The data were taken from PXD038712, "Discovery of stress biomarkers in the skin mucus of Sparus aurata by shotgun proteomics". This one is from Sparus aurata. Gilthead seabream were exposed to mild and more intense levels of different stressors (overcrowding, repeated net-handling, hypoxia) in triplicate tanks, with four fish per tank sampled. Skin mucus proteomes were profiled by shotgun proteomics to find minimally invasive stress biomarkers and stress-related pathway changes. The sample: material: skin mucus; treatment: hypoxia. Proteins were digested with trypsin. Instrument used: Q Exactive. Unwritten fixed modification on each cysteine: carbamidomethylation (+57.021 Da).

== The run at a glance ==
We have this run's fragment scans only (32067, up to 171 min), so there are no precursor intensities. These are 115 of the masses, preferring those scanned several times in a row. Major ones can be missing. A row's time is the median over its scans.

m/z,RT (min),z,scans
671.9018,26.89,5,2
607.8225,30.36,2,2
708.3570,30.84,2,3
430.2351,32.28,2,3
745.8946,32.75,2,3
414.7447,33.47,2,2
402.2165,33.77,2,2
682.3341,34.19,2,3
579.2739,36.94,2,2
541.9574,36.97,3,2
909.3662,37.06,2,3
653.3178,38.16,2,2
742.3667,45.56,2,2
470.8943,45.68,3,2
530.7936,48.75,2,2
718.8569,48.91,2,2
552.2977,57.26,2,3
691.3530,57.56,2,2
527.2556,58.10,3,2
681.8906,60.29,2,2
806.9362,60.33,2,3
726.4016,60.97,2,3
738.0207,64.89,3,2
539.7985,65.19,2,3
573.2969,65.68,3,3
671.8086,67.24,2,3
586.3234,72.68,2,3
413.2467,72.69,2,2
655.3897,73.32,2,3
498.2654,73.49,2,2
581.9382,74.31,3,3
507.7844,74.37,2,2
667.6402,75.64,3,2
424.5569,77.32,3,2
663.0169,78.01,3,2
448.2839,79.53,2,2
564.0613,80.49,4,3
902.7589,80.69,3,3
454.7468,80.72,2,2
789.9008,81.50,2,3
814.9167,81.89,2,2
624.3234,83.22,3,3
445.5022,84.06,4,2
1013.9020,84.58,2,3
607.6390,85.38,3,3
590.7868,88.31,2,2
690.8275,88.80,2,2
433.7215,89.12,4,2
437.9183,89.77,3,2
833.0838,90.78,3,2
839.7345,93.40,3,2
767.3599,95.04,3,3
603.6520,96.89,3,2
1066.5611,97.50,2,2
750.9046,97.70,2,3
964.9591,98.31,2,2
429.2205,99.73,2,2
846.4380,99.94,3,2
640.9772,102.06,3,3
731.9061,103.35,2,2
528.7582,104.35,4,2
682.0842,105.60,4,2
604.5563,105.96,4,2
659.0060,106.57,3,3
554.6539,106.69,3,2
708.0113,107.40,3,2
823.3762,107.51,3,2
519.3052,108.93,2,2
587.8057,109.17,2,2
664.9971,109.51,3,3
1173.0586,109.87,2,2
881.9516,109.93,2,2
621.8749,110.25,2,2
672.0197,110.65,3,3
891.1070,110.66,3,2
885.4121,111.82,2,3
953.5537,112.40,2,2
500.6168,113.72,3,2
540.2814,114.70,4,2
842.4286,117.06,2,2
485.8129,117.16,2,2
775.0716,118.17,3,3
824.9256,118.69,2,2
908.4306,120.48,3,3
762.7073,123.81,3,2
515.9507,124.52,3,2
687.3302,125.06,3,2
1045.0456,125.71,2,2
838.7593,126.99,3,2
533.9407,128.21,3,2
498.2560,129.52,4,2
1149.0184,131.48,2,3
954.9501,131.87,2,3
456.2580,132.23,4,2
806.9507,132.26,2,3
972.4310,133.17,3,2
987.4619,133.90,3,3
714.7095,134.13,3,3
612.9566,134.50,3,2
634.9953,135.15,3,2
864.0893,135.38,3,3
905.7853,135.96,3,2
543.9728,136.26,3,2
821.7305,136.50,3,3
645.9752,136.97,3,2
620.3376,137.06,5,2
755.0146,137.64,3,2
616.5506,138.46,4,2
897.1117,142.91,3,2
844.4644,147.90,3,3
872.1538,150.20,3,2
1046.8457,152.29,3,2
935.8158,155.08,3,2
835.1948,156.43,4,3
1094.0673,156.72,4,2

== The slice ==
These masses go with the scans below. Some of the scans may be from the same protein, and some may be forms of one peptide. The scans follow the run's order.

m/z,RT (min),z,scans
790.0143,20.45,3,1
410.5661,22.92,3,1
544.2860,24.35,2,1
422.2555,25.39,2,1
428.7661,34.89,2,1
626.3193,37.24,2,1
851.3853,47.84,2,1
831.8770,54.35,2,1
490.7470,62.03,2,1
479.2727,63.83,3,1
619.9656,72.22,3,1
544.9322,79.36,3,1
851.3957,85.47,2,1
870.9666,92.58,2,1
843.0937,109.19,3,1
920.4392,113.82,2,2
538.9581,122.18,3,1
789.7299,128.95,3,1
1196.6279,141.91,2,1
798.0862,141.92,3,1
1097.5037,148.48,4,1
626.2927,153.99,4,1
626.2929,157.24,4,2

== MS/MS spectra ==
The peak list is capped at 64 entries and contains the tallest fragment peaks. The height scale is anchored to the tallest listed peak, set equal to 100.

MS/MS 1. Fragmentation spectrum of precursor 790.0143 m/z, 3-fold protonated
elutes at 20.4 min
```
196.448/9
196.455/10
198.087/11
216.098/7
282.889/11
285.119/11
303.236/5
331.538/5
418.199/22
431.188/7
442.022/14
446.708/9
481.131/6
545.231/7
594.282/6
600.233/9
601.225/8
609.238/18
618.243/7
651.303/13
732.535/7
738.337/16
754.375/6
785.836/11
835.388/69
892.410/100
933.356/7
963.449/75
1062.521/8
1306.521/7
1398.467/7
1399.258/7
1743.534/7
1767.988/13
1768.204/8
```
Peptide candidates:
* SSQQNGDESSQSAVAGPSGSSASSR | strong
Annotation: int SQ-H2O at 198.087, int SQ at 216.098, b3-H2O at 285.119, y9++ at 418.199, b4 at 431.188, y10++ at 446.708, b5 at 545.231, y6 at 594.282, y7 at 651.303, y8 at 738.337, y9 at 835.388, y10 at 892.410, b9 at 933.356, y11 at 963.449, y12 at 1062.521, b13 at 1306.521

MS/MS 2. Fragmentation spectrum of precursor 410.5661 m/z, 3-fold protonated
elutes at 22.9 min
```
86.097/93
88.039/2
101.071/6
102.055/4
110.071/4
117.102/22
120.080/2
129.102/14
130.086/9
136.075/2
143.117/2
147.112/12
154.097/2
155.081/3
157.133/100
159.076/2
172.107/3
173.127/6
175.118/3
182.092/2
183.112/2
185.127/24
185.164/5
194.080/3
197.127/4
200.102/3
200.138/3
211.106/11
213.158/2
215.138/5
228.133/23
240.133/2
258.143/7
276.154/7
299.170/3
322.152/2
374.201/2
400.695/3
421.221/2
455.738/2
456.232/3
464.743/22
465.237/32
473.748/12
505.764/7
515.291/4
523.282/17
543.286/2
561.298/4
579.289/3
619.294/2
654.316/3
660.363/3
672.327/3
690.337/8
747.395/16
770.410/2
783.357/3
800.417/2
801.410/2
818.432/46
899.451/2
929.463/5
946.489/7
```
Peptide candidates:
* AIVQASVREEK | very strong
Annotation: L/I immonium at 86.097, Q immonium at 101.071, E immonium at 102.055, y1-H2O at 129.102, y1-NH3 at 130.086, y1 at 147.112, a2 at 157.133, int AS at 159.076, int QA-CO at 172.107, b2 at 185.127, int IV-CO at 185.164, int QA at 200.102, int VQ-CO at 200.138, int IV at 213.158, int VQ at 228.133, y2-H2O at 258.143, y2 at 276.154, int VQA at 299.170, y6++ at 374.201, y8-H2O++ at 464.743, y8-NH3++ at 465.237, y8++ at 473.748, y9++ at 523.282, y4-H2O at 543.286, y4 at 561.298, y5 at 660.363, y6 at 747.395, y7-H2O at 800.417, y7-NH3 at 801.410, y7 at 818.432, y8-NH3 at 929.463, y8 at 946.489

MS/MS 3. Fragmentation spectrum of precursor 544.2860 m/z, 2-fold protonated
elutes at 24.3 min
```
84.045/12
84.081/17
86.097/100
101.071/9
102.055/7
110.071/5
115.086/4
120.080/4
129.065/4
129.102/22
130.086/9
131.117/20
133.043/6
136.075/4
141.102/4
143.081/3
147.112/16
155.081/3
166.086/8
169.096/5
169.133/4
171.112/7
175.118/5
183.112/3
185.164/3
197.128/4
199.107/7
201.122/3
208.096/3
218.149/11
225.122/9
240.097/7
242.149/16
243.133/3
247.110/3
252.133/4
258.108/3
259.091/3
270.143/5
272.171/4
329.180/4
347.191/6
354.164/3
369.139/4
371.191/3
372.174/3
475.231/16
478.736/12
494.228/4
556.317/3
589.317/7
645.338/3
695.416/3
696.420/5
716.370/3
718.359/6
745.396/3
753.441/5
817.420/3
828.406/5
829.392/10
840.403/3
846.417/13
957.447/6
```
Peptide candidates:
* IQQELEEAK | very strong
Annotation: E-H2O immonium at 84.045, K-NH3 immonium at 84.081, L/I immonium at 86.097, Q immonium at 101.071, E immonium at 102.055, y1-H2O at 129.102, y1-NH3 at 130.086, y1 at 147.112, y2-NH3 at 201.122, y2 at 218.149, b2-NH3 at 225.122, int QE-H2O at 240.097, b2 at 242.149, int EL at 243.133, int QE at 258.108, int EE at 259.091, y3-H2O at 329.180, y3 at 347.191, int ELE-H2O at 354.164, int ELE at 372.174, y8-H2O++ at 478.736, y5 at 589.317, y6 at 718.359, y7-H2O at 828.406, y7-NH3 at 829.392, y7 at 846.417, y8-NH3 at 957.447
Probably mixed in: TPATAAVPCAK, 2+, precursor 543.78. Ions: b2 at 199.107, b3 at 270.143, b4 at 371.191, y4 at 475.231, y6 at 645.338, y7 at 716.370, y8 at 817.420

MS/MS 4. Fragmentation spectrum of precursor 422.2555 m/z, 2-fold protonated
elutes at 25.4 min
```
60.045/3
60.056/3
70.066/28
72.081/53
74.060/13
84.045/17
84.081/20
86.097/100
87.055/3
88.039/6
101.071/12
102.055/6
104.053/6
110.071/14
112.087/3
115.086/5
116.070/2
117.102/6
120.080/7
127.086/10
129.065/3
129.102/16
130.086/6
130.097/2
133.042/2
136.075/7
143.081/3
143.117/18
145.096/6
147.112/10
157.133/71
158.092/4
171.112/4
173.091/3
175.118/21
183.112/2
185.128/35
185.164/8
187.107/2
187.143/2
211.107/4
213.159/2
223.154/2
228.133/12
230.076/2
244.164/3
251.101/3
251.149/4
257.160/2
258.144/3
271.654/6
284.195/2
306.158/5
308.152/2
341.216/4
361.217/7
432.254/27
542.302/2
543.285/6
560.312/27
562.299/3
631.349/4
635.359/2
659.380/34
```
Against scan 2, the neutral mass is about 386.18 Da lighter. The peaks in common include that scan's b2. Moved by the same mass: that scan's y4 to 175.118 (y1 here), y6 to 361.217 (y3 here), y7 to 432.254 (y4 here), y8 to 560.312 (y5 here).
Peptide candidates:
* AIVQASVR | very strong
Annotation: S immonium at 60.045, V immonium at 72.081, Q-NH3 immonium at 84.045, L/I immonium at 86.097, Q immonium at 101.071, R-NH3 immonium at 112.087, a2 at 157.133, y1-NH3 at 158.092, y1 at 175.118, b2 at 185.128, int IV-CO at 185.164, int SV at 187.107, int IV at 213.159, int VQ at 228.133, y2-NH3 at 257.160, int ASV at 258.144, y5-H2O++ at 271.654, b3 at 284.195, int IVQ at 341.216, y3 at 361.217, y4 at 432.254, y5-H2O at 542.302, y5-NH3 at 543.285, y5 at 560.312, y6 at 659.380

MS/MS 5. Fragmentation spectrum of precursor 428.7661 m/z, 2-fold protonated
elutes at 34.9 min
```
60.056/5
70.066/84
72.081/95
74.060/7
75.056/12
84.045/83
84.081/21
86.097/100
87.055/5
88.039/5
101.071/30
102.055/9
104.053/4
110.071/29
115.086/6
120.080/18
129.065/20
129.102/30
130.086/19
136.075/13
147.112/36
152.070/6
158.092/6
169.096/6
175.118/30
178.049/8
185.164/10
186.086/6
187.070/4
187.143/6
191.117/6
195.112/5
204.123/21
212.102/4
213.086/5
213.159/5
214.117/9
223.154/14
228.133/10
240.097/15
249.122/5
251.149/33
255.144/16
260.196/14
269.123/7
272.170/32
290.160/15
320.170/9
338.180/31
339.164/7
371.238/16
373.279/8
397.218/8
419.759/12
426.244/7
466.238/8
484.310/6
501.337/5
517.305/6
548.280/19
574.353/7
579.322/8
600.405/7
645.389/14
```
Peptide candidates:
* QQVQLLK | very strong
Annotation: V immonium at 72.081, Q-NH3 immonium at 84.045, K-NH3 immonium at 84.081, L/I immonium at 86.097, a1 at 101.071, y1-H2O at 129.102, y1-NH3 at 130.086, y1 at 147.112, b2-NH3 at 240.097, y2 at 260.196, b3-H2O at 338.180, b3-NH3 at 339.164, y3 at 373.279, p-H2O++ at 419.759, b4-H2O at 466.238, y4-NH3 at 484.310, y4 at 501.337, b5-H2O at 579.322, y5 at 600.405

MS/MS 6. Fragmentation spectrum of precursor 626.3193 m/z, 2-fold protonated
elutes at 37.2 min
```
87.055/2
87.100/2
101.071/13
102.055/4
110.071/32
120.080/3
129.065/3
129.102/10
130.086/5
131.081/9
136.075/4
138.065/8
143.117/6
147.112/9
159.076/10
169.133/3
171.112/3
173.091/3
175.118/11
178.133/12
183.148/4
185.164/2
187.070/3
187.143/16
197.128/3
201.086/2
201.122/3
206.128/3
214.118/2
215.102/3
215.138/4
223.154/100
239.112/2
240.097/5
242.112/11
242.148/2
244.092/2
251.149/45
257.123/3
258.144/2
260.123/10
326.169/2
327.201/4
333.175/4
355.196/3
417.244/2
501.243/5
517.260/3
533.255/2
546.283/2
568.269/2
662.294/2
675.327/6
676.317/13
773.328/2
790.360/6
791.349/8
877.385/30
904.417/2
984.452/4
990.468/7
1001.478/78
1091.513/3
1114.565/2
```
Peptide candidates:
* HIPLDQMQNR | very strong
Annotation: N immonium at 87.055, Q immonium at 101.071, H immonium at 110.071, y1 at 175.118, a2 at 223.154, int DQ at 244.092, b2 at 251.149, int PLD at 326.169, y8++ at 501.243, y5 at 676.317, y6-H2O at 773.328, y6 at 791.349, y7 at 904.417, y8-NH3 at 984.452, y8 at 1001.478, y9 at 1114.565

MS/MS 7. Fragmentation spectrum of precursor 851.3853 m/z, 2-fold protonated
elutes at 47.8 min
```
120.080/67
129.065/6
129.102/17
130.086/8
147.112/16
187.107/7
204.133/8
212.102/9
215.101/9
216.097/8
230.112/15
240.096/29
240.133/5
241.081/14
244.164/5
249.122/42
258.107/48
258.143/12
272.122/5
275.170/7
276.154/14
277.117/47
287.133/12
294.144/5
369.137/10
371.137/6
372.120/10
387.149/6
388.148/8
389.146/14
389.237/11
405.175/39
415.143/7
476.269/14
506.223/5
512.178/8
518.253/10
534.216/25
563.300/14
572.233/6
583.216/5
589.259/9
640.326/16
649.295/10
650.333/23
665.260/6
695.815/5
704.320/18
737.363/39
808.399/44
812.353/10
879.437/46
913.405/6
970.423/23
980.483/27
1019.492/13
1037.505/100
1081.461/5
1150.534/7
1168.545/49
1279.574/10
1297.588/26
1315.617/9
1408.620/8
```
Peptide candidates: unknown

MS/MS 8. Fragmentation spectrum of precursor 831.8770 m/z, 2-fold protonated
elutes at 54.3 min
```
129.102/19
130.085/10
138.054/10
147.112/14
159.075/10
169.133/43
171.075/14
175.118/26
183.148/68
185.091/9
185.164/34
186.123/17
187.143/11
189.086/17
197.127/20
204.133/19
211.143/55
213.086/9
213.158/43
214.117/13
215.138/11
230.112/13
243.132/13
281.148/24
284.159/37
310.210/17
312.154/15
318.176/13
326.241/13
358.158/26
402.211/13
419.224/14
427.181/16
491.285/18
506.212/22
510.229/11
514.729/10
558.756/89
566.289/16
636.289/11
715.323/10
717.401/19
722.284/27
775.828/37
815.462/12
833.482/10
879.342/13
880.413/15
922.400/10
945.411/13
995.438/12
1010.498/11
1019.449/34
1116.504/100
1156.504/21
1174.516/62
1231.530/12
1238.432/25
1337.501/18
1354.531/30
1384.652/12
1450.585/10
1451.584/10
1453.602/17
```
Peptide candidates:
* IVLVDDEGGSGDESDR | strong
Annotation: y1 at 175.118, a2 at 185.164, b2 at 213.158, b3 at 326.241, y4 at 506.212, y9 at 879.342, y12 at 1238.432, y13 at 1337.501, y14 at 1450.585, y14 isotope at 1451.584
Probably mixed in: STLEDPPSISEGCGGR, 2+, precursor 831.38. Ions: b2 at 189.086, y7 at 722.284, y9 at 922.400, y10 at 1019.449, y11 at 1116.504, y12 at 1231.530

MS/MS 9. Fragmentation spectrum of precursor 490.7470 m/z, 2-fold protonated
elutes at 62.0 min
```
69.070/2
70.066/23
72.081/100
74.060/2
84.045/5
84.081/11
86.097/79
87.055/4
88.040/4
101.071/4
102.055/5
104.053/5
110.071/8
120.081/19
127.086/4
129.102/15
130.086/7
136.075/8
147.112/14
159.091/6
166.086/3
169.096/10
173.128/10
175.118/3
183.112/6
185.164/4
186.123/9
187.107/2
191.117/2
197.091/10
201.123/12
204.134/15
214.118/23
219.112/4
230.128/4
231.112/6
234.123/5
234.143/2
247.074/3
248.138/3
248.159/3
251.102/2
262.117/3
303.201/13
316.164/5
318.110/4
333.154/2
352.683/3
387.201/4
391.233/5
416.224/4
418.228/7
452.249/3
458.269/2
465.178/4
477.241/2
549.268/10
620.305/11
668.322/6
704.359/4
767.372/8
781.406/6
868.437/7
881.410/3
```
Peptide candidates:
* VNFAMDVGK | very strong
Annotation: V immonium at 72.081, K-NH3 immonium at 84.081, N immonium at 87.055, D immonium at 88.040, M immonium at 104.053, F immonium at 120.081, y1-H2O at 129.102, y1-NH3 at 130.086, y1 at 147.112, a2 at 186.123, y2-NH3 at 187.107, int FA-CO at 191.117, b2-NH3 at 197.091, y2 at 204.134, b2 at 214.118, int FA at 219.112, int NF-CO at 234.123, int MD at 247.074, int NF at 262.117, y3 at 303.201, int AMD at 318.110, int NFA at 333.154, y4 at 418.228, int FAMD at 465.178, y5 at 549.268, y6 at 620.305, y7 at 767.372, y8 at 881.410

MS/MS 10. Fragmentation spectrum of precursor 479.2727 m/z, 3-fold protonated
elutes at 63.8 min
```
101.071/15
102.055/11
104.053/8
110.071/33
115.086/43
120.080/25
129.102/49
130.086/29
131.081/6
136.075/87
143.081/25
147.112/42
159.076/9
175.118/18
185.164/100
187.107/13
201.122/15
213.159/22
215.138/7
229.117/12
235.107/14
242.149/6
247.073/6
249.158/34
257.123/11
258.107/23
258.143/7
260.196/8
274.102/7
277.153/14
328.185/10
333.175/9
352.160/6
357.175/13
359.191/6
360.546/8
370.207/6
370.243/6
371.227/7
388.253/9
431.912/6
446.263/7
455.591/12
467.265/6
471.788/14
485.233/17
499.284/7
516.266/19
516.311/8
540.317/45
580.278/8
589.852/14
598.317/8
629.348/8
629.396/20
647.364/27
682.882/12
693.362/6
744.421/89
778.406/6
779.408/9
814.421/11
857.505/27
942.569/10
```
Peptide candidates:
* AADVHAVRAVLGEK | very strong
Annotation: E immonium at 102.055, H immonium at 110.071, a2 at 115.086, y1-H2O at 129.102, y1-NH3 at 130.086, b2 at 143.081, y1 at 147.112, b3 at 258.107, y2-H2O at 258.143, y3 at 333.175, int DVH at 352.160, b4 at 357.175, y12+++ at 431.912, y4 at 446.263, y13+++ at 455.591, y9++ at 471.788, y10++ at 540.317, y11++ at 589.852, y12++ at 647.364, y13++ at 682.882, y9 at 942.569
Probably mixed in: VLDLQQIK, 2+, precursor 478.79. Ions: b2 at 213.159, y2 at 260.196, b3 at 328.185, y3 at 388.253, y4 at 516.311, y5 at 629.396, y6 at 744.421, y7 at 857.505

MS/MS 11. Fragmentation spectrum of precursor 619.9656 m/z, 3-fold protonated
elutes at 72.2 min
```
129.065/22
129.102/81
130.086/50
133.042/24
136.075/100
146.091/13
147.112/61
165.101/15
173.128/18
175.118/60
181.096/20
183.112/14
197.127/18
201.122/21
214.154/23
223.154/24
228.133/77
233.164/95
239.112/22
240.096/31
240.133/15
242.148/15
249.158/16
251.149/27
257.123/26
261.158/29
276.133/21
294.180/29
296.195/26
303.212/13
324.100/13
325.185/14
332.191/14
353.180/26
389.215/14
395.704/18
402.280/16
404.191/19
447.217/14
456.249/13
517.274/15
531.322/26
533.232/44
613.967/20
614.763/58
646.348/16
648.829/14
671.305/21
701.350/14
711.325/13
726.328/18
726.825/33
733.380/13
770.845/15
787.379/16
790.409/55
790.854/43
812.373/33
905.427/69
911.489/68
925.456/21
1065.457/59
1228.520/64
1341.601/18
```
Peptide candidates:
* LFQQIYCDGSDEVKR | very strong
Annotation: C(cam) immonium at 133.042, Y immonium at 136.075, y1 at 175.118, int QI-CO at 214.154, a2 at 233.164, int QI at 242.148, int QQ at 257.123, b2 at 261.158, int FQ at 276.133, y2 at 303.212, int YC at 324.100, b3 at 389.215, y7++ at 395.704, y3 at 402.280, int FQQ at 404.191, b4 at 517.274, y4 at 531.322, y9++ at 533.232, y10++ at 614.763, y5 at 646.348, y11++ at 671.305, y12-H2O++ at 726.328, y12-NH3++ at 726.825, y6 at 733.380, y13-NH3++ at 790.854, y8 at 905.427, y9 at 1065.457, y10 at 1228.520, y11 at 1341.601

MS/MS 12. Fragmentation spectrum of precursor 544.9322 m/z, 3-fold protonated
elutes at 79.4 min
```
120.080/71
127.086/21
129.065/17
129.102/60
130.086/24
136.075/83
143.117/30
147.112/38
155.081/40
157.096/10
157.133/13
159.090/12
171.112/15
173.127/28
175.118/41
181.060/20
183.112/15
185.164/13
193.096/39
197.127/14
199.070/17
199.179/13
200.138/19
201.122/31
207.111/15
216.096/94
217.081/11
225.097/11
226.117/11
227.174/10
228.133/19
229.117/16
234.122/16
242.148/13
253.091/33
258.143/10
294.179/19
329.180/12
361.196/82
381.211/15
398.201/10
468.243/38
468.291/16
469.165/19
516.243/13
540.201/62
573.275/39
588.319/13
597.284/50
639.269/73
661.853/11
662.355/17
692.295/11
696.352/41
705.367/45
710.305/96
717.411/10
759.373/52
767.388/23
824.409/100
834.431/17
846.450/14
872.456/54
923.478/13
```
Peptide candidates:
* DHSEAVAVGAVESSFK | very strong
Annotation: F immonium at 120.080, int GA at 129.065, y1-H2O at 129.102, y1-NH3 at 130.086, int AV-CO at 143.117, y1 at 147.112, int VG at 157.096, int AV at 171.112, int SE-H2O at 199.070, int VE-CO at 201.122, int SE at 217.081, a2 at 225.097, int AVG at 228.133, int VE at 229.117, int AVA at 242.148, b2 at 253.091, y2 at 294.179, y3 at 381.211, y4 at 468.243, b4 at 469.165, b5 at 540.201, y5 at 597.284, b6 at 639.269, b7-H2O at 692.295, y6 at 696.352, b7 at 710.305, y15++ at 759.373, y7 at 767.388, y8 at 824.409, y9 at 923.478

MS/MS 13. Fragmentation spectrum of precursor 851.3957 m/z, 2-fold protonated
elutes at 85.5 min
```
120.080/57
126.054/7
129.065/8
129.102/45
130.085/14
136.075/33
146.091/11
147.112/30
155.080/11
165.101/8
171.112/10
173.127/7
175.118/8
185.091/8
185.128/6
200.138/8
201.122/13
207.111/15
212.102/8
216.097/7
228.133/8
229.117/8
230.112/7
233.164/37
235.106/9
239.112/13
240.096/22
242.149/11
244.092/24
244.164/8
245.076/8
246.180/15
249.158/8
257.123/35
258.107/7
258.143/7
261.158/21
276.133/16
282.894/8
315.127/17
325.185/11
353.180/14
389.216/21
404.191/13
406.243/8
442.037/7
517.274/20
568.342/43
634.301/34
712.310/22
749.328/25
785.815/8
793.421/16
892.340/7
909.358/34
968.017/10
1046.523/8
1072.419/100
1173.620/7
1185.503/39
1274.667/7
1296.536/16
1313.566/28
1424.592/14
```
Against scan 11, this peptide measures about 156.10 Da lighter. The peaks in common include scan 11's b2, b3 and b4. Moved by the same mass: that scan's y2 to 147.112 (y1 here), y3 to 246.180 (y2 here), y8 to 749.328 (y7 here), y9 to 909.358 (y8 here), y10 to 1072.419 (y9 here).
Peptide candidates:
* LFQQIYCDGSDEVK | very strong
Annotation: F immonium at 120.080, y1-H2O at 129.102, y1-NH3 at 130.085, Y immonium at 136.075, y1 at 147.112, int EV-CO at 201.122, int EV at 229.117, a2 at 233.164, int QI at 242.149, int DE at 245.076, y2 at 246.180, int QQ at 257.123, b2 at 261.158, int FQ at 276.133, b3 at 389.216, int FQQ at 404.191, b4 at 517.274, y6 at 634.301, y12-H2O++ at 712.310, y7 at 749.328, b6 at 793.421, y8 at 909.358, y9 at 1072.419, y10 at 1185.503, y11-NH3 at 1296.536, y11 at 1313.566, y12-NH3 at 1424.592

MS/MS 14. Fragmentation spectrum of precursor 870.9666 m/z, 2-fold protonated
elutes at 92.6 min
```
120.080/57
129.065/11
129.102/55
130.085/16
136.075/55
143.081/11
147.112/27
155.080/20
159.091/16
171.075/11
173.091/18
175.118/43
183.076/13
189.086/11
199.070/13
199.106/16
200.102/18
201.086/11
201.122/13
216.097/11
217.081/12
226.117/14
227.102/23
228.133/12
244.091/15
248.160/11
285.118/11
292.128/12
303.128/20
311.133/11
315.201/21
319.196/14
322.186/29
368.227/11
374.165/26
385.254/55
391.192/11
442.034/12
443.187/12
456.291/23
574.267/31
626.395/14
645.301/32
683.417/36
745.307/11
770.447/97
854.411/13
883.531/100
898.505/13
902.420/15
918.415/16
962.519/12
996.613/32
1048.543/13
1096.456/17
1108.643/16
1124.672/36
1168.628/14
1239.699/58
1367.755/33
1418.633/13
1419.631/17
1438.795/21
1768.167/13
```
Peptide candidates:
* SSQAQDQIISGGLAPLR | very strong
Annotation: y1 at 175.118, int QA at 200.102, int IS at 201.122, int SQ at 216.097, int GGL at 228.133, int QD at 244.091, b3-H2O at 285.118, b3 at 303.128, y3-NH3 at 368.227, b4 at 374.165, y3 at 385.254, int QAQD at 443.187, y4 at 456.291, y6 at 626.395, y7 at 683.417, b7 at 745.307, y8 at 770.447, y9 at 883.531, y10 at 996.613, y11 at 1124.672, y12 at 1239.699, y13 at 1367.755, y14 at 1438.795

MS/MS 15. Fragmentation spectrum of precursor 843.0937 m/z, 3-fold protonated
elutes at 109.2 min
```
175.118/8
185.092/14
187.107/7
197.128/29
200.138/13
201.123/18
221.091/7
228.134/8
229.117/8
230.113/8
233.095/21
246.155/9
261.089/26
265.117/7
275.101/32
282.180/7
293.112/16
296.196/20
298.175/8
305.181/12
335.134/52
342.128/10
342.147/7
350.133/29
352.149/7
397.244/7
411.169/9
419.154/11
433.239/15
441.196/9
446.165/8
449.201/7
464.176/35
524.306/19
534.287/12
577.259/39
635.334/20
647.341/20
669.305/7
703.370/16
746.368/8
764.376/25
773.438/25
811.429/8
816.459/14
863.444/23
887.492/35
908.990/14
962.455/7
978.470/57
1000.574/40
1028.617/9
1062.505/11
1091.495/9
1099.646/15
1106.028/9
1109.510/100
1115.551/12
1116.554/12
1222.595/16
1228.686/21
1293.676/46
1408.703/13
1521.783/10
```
Peptide candidates:
* EMVSYTPVVLDPNTAHPELTVSK | strong
Annotation: a2 at 233.095, b2 at 261.089, b3-H2O at 342.147, y12++ at 647.341, y7 at 773.438, y17++ at 908.990, y12 at 1293.676, y13 at 1408.703, y14 at 1521.783

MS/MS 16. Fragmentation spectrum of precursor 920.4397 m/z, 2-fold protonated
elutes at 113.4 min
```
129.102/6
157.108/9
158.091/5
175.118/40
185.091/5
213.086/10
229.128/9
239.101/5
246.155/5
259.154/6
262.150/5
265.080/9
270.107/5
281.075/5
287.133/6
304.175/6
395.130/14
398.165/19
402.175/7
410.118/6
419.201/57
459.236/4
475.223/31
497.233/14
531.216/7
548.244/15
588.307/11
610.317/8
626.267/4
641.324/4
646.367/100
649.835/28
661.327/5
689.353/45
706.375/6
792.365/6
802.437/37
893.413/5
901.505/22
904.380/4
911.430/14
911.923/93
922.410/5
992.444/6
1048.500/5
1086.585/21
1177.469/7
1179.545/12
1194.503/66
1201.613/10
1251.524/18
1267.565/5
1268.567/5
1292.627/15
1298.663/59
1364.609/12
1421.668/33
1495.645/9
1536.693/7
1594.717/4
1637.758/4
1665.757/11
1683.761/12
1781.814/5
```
Peptide candidates:
* RFDEIMEASDGIMVAR | very strong
Annotation: y1-H2O at 157.108, y1-NH3 at 158.091, y1 at 175.118, y2-NH3 at 229.128, y2 at 246.155, b2 at 304.175, b3-NH3 at 402.175, b3 at 419.201, y4-NH3 at 459.236, b4-NH3 at 531.216, b4 at 548.244, b11++ at 626.267, y6 at 646.367, b5 at 661.327, b6 at 792.365, b7-NH3 at 904.380, p-H2O++ at 911.430, p-NH3++ at 911.923, b8 at 992.444, y10 at 1048.500, b10-NH3 at 1177.469, y11 at 1179.545, b10 at 1194.503, b11 at 1251.524, y12 at 1292.627, b12 at 1364.609, y13 at 1421.668, b13 at 1495.645, y14 at 1536.693, b14 at 1594.717, a15 at 1637.758, b15 at 1665.757, y15 at 1683.761

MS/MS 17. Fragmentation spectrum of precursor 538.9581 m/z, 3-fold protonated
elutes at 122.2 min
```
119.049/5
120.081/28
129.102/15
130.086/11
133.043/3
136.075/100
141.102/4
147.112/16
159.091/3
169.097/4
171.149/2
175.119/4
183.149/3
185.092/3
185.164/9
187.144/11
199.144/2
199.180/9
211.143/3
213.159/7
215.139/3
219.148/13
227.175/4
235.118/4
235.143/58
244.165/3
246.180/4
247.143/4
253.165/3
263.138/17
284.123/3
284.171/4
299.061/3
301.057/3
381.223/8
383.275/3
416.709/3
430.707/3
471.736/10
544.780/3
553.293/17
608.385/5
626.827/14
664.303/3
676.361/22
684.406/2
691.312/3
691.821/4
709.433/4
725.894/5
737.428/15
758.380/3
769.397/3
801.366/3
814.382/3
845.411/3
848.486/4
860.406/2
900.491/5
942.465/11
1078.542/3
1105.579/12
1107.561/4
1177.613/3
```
Peptide candidates: no peptide assigned
Seems to contain ions of: LRLPAGEYVIVPSTFEPHK, 4+, precursor 539.05. Ions: y1 at 147.112, y2 at 284.171, y3 at 381.223, b3 at 383.275, b6 at 608.385, b7 at 737.428, y6 at 758.380, y7 at 845.411, b8 at 900.491, y8 at 942.465

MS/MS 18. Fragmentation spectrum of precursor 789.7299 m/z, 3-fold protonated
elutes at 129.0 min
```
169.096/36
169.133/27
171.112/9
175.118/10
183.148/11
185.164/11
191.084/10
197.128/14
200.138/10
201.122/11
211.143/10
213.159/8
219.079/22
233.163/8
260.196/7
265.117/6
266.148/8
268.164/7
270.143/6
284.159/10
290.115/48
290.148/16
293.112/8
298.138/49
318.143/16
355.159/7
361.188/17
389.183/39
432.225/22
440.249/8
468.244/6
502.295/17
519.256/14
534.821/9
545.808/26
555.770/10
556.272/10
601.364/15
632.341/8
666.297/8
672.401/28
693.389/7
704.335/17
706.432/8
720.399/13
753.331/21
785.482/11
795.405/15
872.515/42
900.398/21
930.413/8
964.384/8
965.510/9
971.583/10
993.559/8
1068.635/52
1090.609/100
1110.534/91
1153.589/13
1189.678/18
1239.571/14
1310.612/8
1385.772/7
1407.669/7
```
Peptide candidates:
* YEDESASSLPGYPVSIAVGNAIK | strong
Annotation: y2 at 260.196, a2 at 265.117, int PVS-H2O at 266.148, int PVS at 284.159, b2 at 293.112, int PGY at 318.143, y5 at 502.295, y11++ at 534.821, y6 at 601.364, y7 at 672.401, y14++ at 693.389, y8 at 785.482, y9 at 872.515, b9-H2O at 964.384, y10 at 971.583, y11 at 1068.635, y14 at 1385.772
Probably mixed in: GIPAEPLFSSFCPR, 2+, precursor 789.39. Ions: b2 at 171.112, y1 at 175.118, b3 at 268.164, b5 at 468.244, y5 at 666.297, y6 at 753.331, y7 at 900.398, y9 at 1110.534, y10 at 1239.571, y11 at 1310.612, y12 at 1407.669

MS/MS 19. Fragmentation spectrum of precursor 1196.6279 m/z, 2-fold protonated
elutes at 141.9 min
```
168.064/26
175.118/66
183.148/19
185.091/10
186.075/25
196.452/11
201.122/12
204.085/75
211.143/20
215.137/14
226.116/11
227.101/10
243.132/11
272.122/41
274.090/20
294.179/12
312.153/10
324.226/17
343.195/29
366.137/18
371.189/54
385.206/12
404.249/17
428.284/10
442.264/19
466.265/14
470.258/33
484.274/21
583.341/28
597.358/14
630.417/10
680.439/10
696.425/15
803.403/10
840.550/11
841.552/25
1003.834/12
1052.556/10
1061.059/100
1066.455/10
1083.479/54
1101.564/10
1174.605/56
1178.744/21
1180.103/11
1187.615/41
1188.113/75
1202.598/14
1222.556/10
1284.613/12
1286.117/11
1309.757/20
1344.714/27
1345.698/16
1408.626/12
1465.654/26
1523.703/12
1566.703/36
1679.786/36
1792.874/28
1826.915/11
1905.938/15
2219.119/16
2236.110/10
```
Peptide candidates:
* VGDVVIILTGWRPGSGYTNTMR | strong
Annotation: y1 at 175.118, int LT at 215.137, b3 at 272.122, a4 at 343.195, b4 at 371.189, a5 at 442.264, b5 at 470.258, b6 at 583.341, b7 at 696.425, y19-NH3++ at 1052.556, y19++ at 1061.059, y10-NH3 at 1066.455, y10 at 1083.479, p-H2O++ at 1187.615, p-NH3++ at 1188.113, y11-NH3 at 1222.556, b12 at 1309.757, y12-NH3 at 1408.626, y13-NH3 at 1465.654, y14-NH3 at 1566.703, y15-NH3 at 1679.786, y16-NH3 at 1792.874, y17-NH3 at 1905.938, y20-NH3 at 2219.119

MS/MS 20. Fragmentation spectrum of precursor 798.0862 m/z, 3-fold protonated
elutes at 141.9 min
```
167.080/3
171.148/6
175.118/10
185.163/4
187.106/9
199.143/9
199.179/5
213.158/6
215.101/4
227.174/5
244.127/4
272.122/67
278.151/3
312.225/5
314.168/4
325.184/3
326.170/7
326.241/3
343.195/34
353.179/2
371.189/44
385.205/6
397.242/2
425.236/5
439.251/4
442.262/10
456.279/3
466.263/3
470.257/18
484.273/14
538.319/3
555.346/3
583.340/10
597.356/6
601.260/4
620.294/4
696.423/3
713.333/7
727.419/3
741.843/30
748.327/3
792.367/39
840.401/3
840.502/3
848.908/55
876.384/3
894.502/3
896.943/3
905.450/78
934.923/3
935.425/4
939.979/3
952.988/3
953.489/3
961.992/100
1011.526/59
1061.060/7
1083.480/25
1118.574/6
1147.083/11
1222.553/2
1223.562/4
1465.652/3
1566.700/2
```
Same neutral mass as scan 19, at another charge and at about the same time. The peaks in common include that scan's b3, b4, b5, b6, b7, y1, y10 and y19++.
Peptide candidates:
* VGDVVIILTGWRPGSGYTNTMR | very strong
Annotation: int VV-CO at 171.148, y1 at 175.118, int VI-CO at 185.163, int DV-CO at 187.106, int VV at 199.143, int II-CO at 199.179, int VI at 213.158, int DV at 215.101, int II at 227.174, a3 at 244.127, b3 at 272.122, int VVI at 312.225, int DVV at 314.168, int VII at 326.241, a4 at 343.195, b4-H2O at 353.179, b4 at 371.189, a5 at 442.262, b5 at 470.257, a6 at 555.346, b6 at 583.340, y11++ at 620.294, b7 at 696.423, y12++ at 713.333, y13++ at 741.843, y14++ at 792.367, y15-NH3++ at 840.401, y15++ at 848.908, y16-NH3++ at 896.943, y16++ at 905.450, y17-H2O++ at 952.988, y17-H2O++ isotope at 953.489, y17++ at 961.992, y18++ at 1011.526, y19++ at 1061.060, y10 at 1083.480, y20++ at 1118.574, y21++ at 1147.083, y11-NH3 at 1222.553, y13-NH3 at 1465.652, y14-NH3 at 1566.700
Probably mixed in: CPETLFQPSFIGMESAGIHETTYNSIMK, 4+, precursor 797.87. Ions: y2 at 278.151, b5 at 601.260, b6 at 748.327, b7 at 876.384, y10 at 1223.562

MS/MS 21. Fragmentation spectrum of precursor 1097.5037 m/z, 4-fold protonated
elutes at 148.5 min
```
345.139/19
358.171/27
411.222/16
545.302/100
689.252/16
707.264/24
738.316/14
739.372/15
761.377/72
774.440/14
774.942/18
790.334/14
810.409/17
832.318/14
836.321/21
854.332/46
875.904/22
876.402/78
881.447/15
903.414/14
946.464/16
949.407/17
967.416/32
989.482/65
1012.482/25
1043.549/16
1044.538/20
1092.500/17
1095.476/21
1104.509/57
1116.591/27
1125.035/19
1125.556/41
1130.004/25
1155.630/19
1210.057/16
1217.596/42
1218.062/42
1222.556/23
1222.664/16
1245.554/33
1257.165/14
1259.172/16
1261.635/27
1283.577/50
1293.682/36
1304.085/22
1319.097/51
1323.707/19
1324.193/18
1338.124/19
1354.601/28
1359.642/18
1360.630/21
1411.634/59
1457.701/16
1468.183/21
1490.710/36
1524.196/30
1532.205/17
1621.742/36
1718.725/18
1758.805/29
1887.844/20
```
Peptide candidates:
* TQDM[Oxidation]GSAFIQTQQLNAAMADTFLEHMCLLDIDSEPTTAR | very strong
Annotation: b3 at 345.139, int QTQ at 358.171, y5 at 545.302, b7-H2O at 689.252, b7 at 707.264, y7 at 761.377, b8-CH4SO at 790.334, b8-H2O at 836.321, b8 at 854.332, y8 at 876.402, y24+++ at 903.414, b9-H2O at 949.407, b9 at 967.416, y9 at 989.482, b10 at 1095.476, y10 at 1104.509, y19++ at 1125.035, y11 at 1217.596, y21++ at 1218.062, y22++ at 1283.577, y23++ at 1319.097, y24++ at 1354.601, y25++ at 1411.634, y26++ at 1468.183, y13 at 1490.710, y27++ at 1532.205, y14 at 1621.742, y15 at 1758.805, y16 at 1887.844

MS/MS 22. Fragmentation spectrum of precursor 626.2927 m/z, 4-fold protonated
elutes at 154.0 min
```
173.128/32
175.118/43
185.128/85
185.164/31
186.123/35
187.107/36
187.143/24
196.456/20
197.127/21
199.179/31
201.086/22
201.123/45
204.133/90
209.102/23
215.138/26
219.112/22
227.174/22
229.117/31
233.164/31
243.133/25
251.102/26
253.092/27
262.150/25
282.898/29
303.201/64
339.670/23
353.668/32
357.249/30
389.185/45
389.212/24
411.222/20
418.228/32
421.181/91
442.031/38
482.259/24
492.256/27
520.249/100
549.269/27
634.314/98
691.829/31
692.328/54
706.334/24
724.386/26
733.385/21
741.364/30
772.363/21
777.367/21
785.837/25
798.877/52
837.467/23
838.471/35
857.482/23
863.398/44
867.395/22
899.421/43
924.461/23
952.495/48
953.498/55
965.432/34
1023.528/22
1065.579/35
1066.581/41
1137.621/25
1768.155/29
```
Relative to scan 9, this peptide measures about 1521.66 Da heavier. Recurring here: that scan's y2, y3, y4 and y5.
Peptide candidates:
* PAHDVWAEDVDMRVNFAMDVGK | very strong
Annotation: y2-H2O at 186.123, y2-NH3 at 187.107, y2 at 204.133, y3 at 303.201, b6++ at 353.668, b7++ at 389.185, y4 at 418.228, b4 at 421.181, a5 at 492.256, b5 at 520.249, y5 at 549.269, y11++ at 634.314, y12++ at 691.829, b6 at 706.334, y13++ at 741.364, b7 at 777.367, y14++ at 798.877, y15++ at 863.398

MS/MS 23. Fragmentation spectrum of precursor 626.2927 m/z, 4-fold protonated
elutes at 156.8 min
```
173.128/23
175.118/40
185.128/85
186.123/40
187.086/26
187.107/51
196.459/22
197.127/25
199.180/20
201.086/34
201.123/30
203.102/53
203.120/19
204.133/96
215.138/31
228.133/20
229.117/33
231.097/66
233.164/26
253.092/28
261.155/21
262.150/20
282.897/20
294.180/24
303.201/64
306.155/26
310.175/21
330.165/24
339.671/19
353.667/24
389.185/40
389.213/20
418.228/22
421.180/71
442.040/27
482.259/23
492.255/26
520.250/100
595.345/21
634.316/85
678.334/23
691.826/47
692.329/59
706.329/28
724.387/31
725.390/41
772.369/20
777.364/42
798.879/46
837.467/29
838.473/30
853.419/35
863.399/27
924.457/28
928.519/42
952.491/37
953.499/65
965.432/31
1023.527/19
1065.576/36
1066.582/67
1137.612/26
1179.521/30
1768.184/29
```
The same precursor as scan 22, but 3 min later. Recurring here: scan 22's b7++, y2, y3, y4, y11++, y12++, y14++ and y15++.
Peptide candidates:
* PAHDVWAEDVDMRVNFAMDVGK | very strong
Annotation: y2-H2O at 186.123, y2-NH3 at 187.107, y2 at 204.133, y3 at 303.201, b3 at 306.155, b6++ at 353.667, b7++ at 389.185, y4 at 418.228, b4 at 421.180, a5 at 492.255, b5 at 520.250, y11++ at 634.316, a6 at 678.334, y12++ at 691.826, y12++ isotope at 692.329, b6 at 706.329, b7 at 777.364, y14++ at 798.879, y15++ at 863.399

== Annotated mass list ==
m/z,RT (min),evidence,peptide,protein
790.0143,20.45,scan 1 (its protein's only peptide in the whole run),SSQQNGDESSQSAVAGPSGSSASSR,RTF2 (rests on one peptide)
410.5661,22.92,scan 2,AIVQASVREEK,AIMP1
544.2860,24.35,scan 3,IQQELEEAK,NCBP1
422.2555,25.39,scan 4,AIVQASVR,AIMP1
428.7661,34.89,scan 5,QQVQLLK,AIMP1
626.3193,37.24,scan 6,HIPLDQMQNR,AIMP1
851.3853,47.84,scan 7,unassigned,-
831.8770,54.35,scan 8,IVLVDDEGGSGDESDR,PFAS
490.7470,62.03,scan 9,VNFAMDVGK,PKM
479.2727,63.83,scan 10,AADVHAVRAVLGEK,PKM
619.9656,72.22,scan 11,LFQQIYCDGSDEVKR,SUGT1
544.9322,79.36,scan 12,DHSEAVAVGAVESSFK,PKM
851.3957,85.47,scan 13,LFQQIYCDGSDEVK,SUGT1
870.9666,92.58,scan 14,SSQAQDQIISGGLAPLR,PFAS
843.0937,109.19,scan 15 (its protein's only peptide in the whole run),EMVSYTPVVLDPNTAHPELTVSK,B30.2/SPRY domain-containing protein (A0A671XVV6) (rests on one peptide)
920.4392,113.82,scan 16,RFDEIMEASDGIMVAR,PKM
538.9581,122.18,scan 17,unassigned,-
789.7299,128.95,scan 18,YEDESASSLPGYPVSIAVGNAIK,NCBP1
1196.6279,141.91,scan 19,VGDVVIILTGWRPGSGYTNTMR,PKM
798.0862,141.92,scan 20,VGDVVIILTGWRPGSGYTNTMR,PKM
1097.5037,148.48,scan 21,TQDM[Oxidation]GSAFIQTQQLNAAMADTFLEHMCLLDIDSEPTTAR,PKM
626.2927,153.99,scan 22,PAHDVWAEDVDMRVNFAMDVGK,PKM
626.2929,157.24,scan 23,PAHDVWAEDVDMRVNFAMDVGK,PKM

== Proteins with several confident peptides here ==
- Scans 2, 4, 5 and 6: 4 peptides of Aminoacyl tRNA synthetase complex interacting multifunctional protein 1a (AIMP1, A0A671WZG6). These scans cover residues 50-56, 59-69 and 216-225 of its 332 residues.
- Scans 3 and 18: 2 peptides of Nuclear cap binding protein subunit 1 (NCBP1, A0A671UH97). These scans cover residues 487-509 and 655-663 of its 795 residues.
- Scans 8 and 14: 2 peptides of Phosphoribosylformylglycinamidine synthase (PFAS, A0A671VX58). These scans cover residues 660-675 and 1286-1302 of its 1382 residues.
- Scans 9, 10, 12, 16, 19, 20, 21, 22 and 23: 7 peptides of Pyruvate kinase (PKM, A0A671VT28). These scans cover residues 27-65, 270-283, 301-316, 429-444, 499-520 and 527-548 of its 553 residues.
- Scans 11 and 13: 2 peptides of SGT1 homolog, MIS12 kinetochore complex assembly cochaperone (SUGT1, A0A671WQ40). These scans cover residues 270-284 of its 323 residues.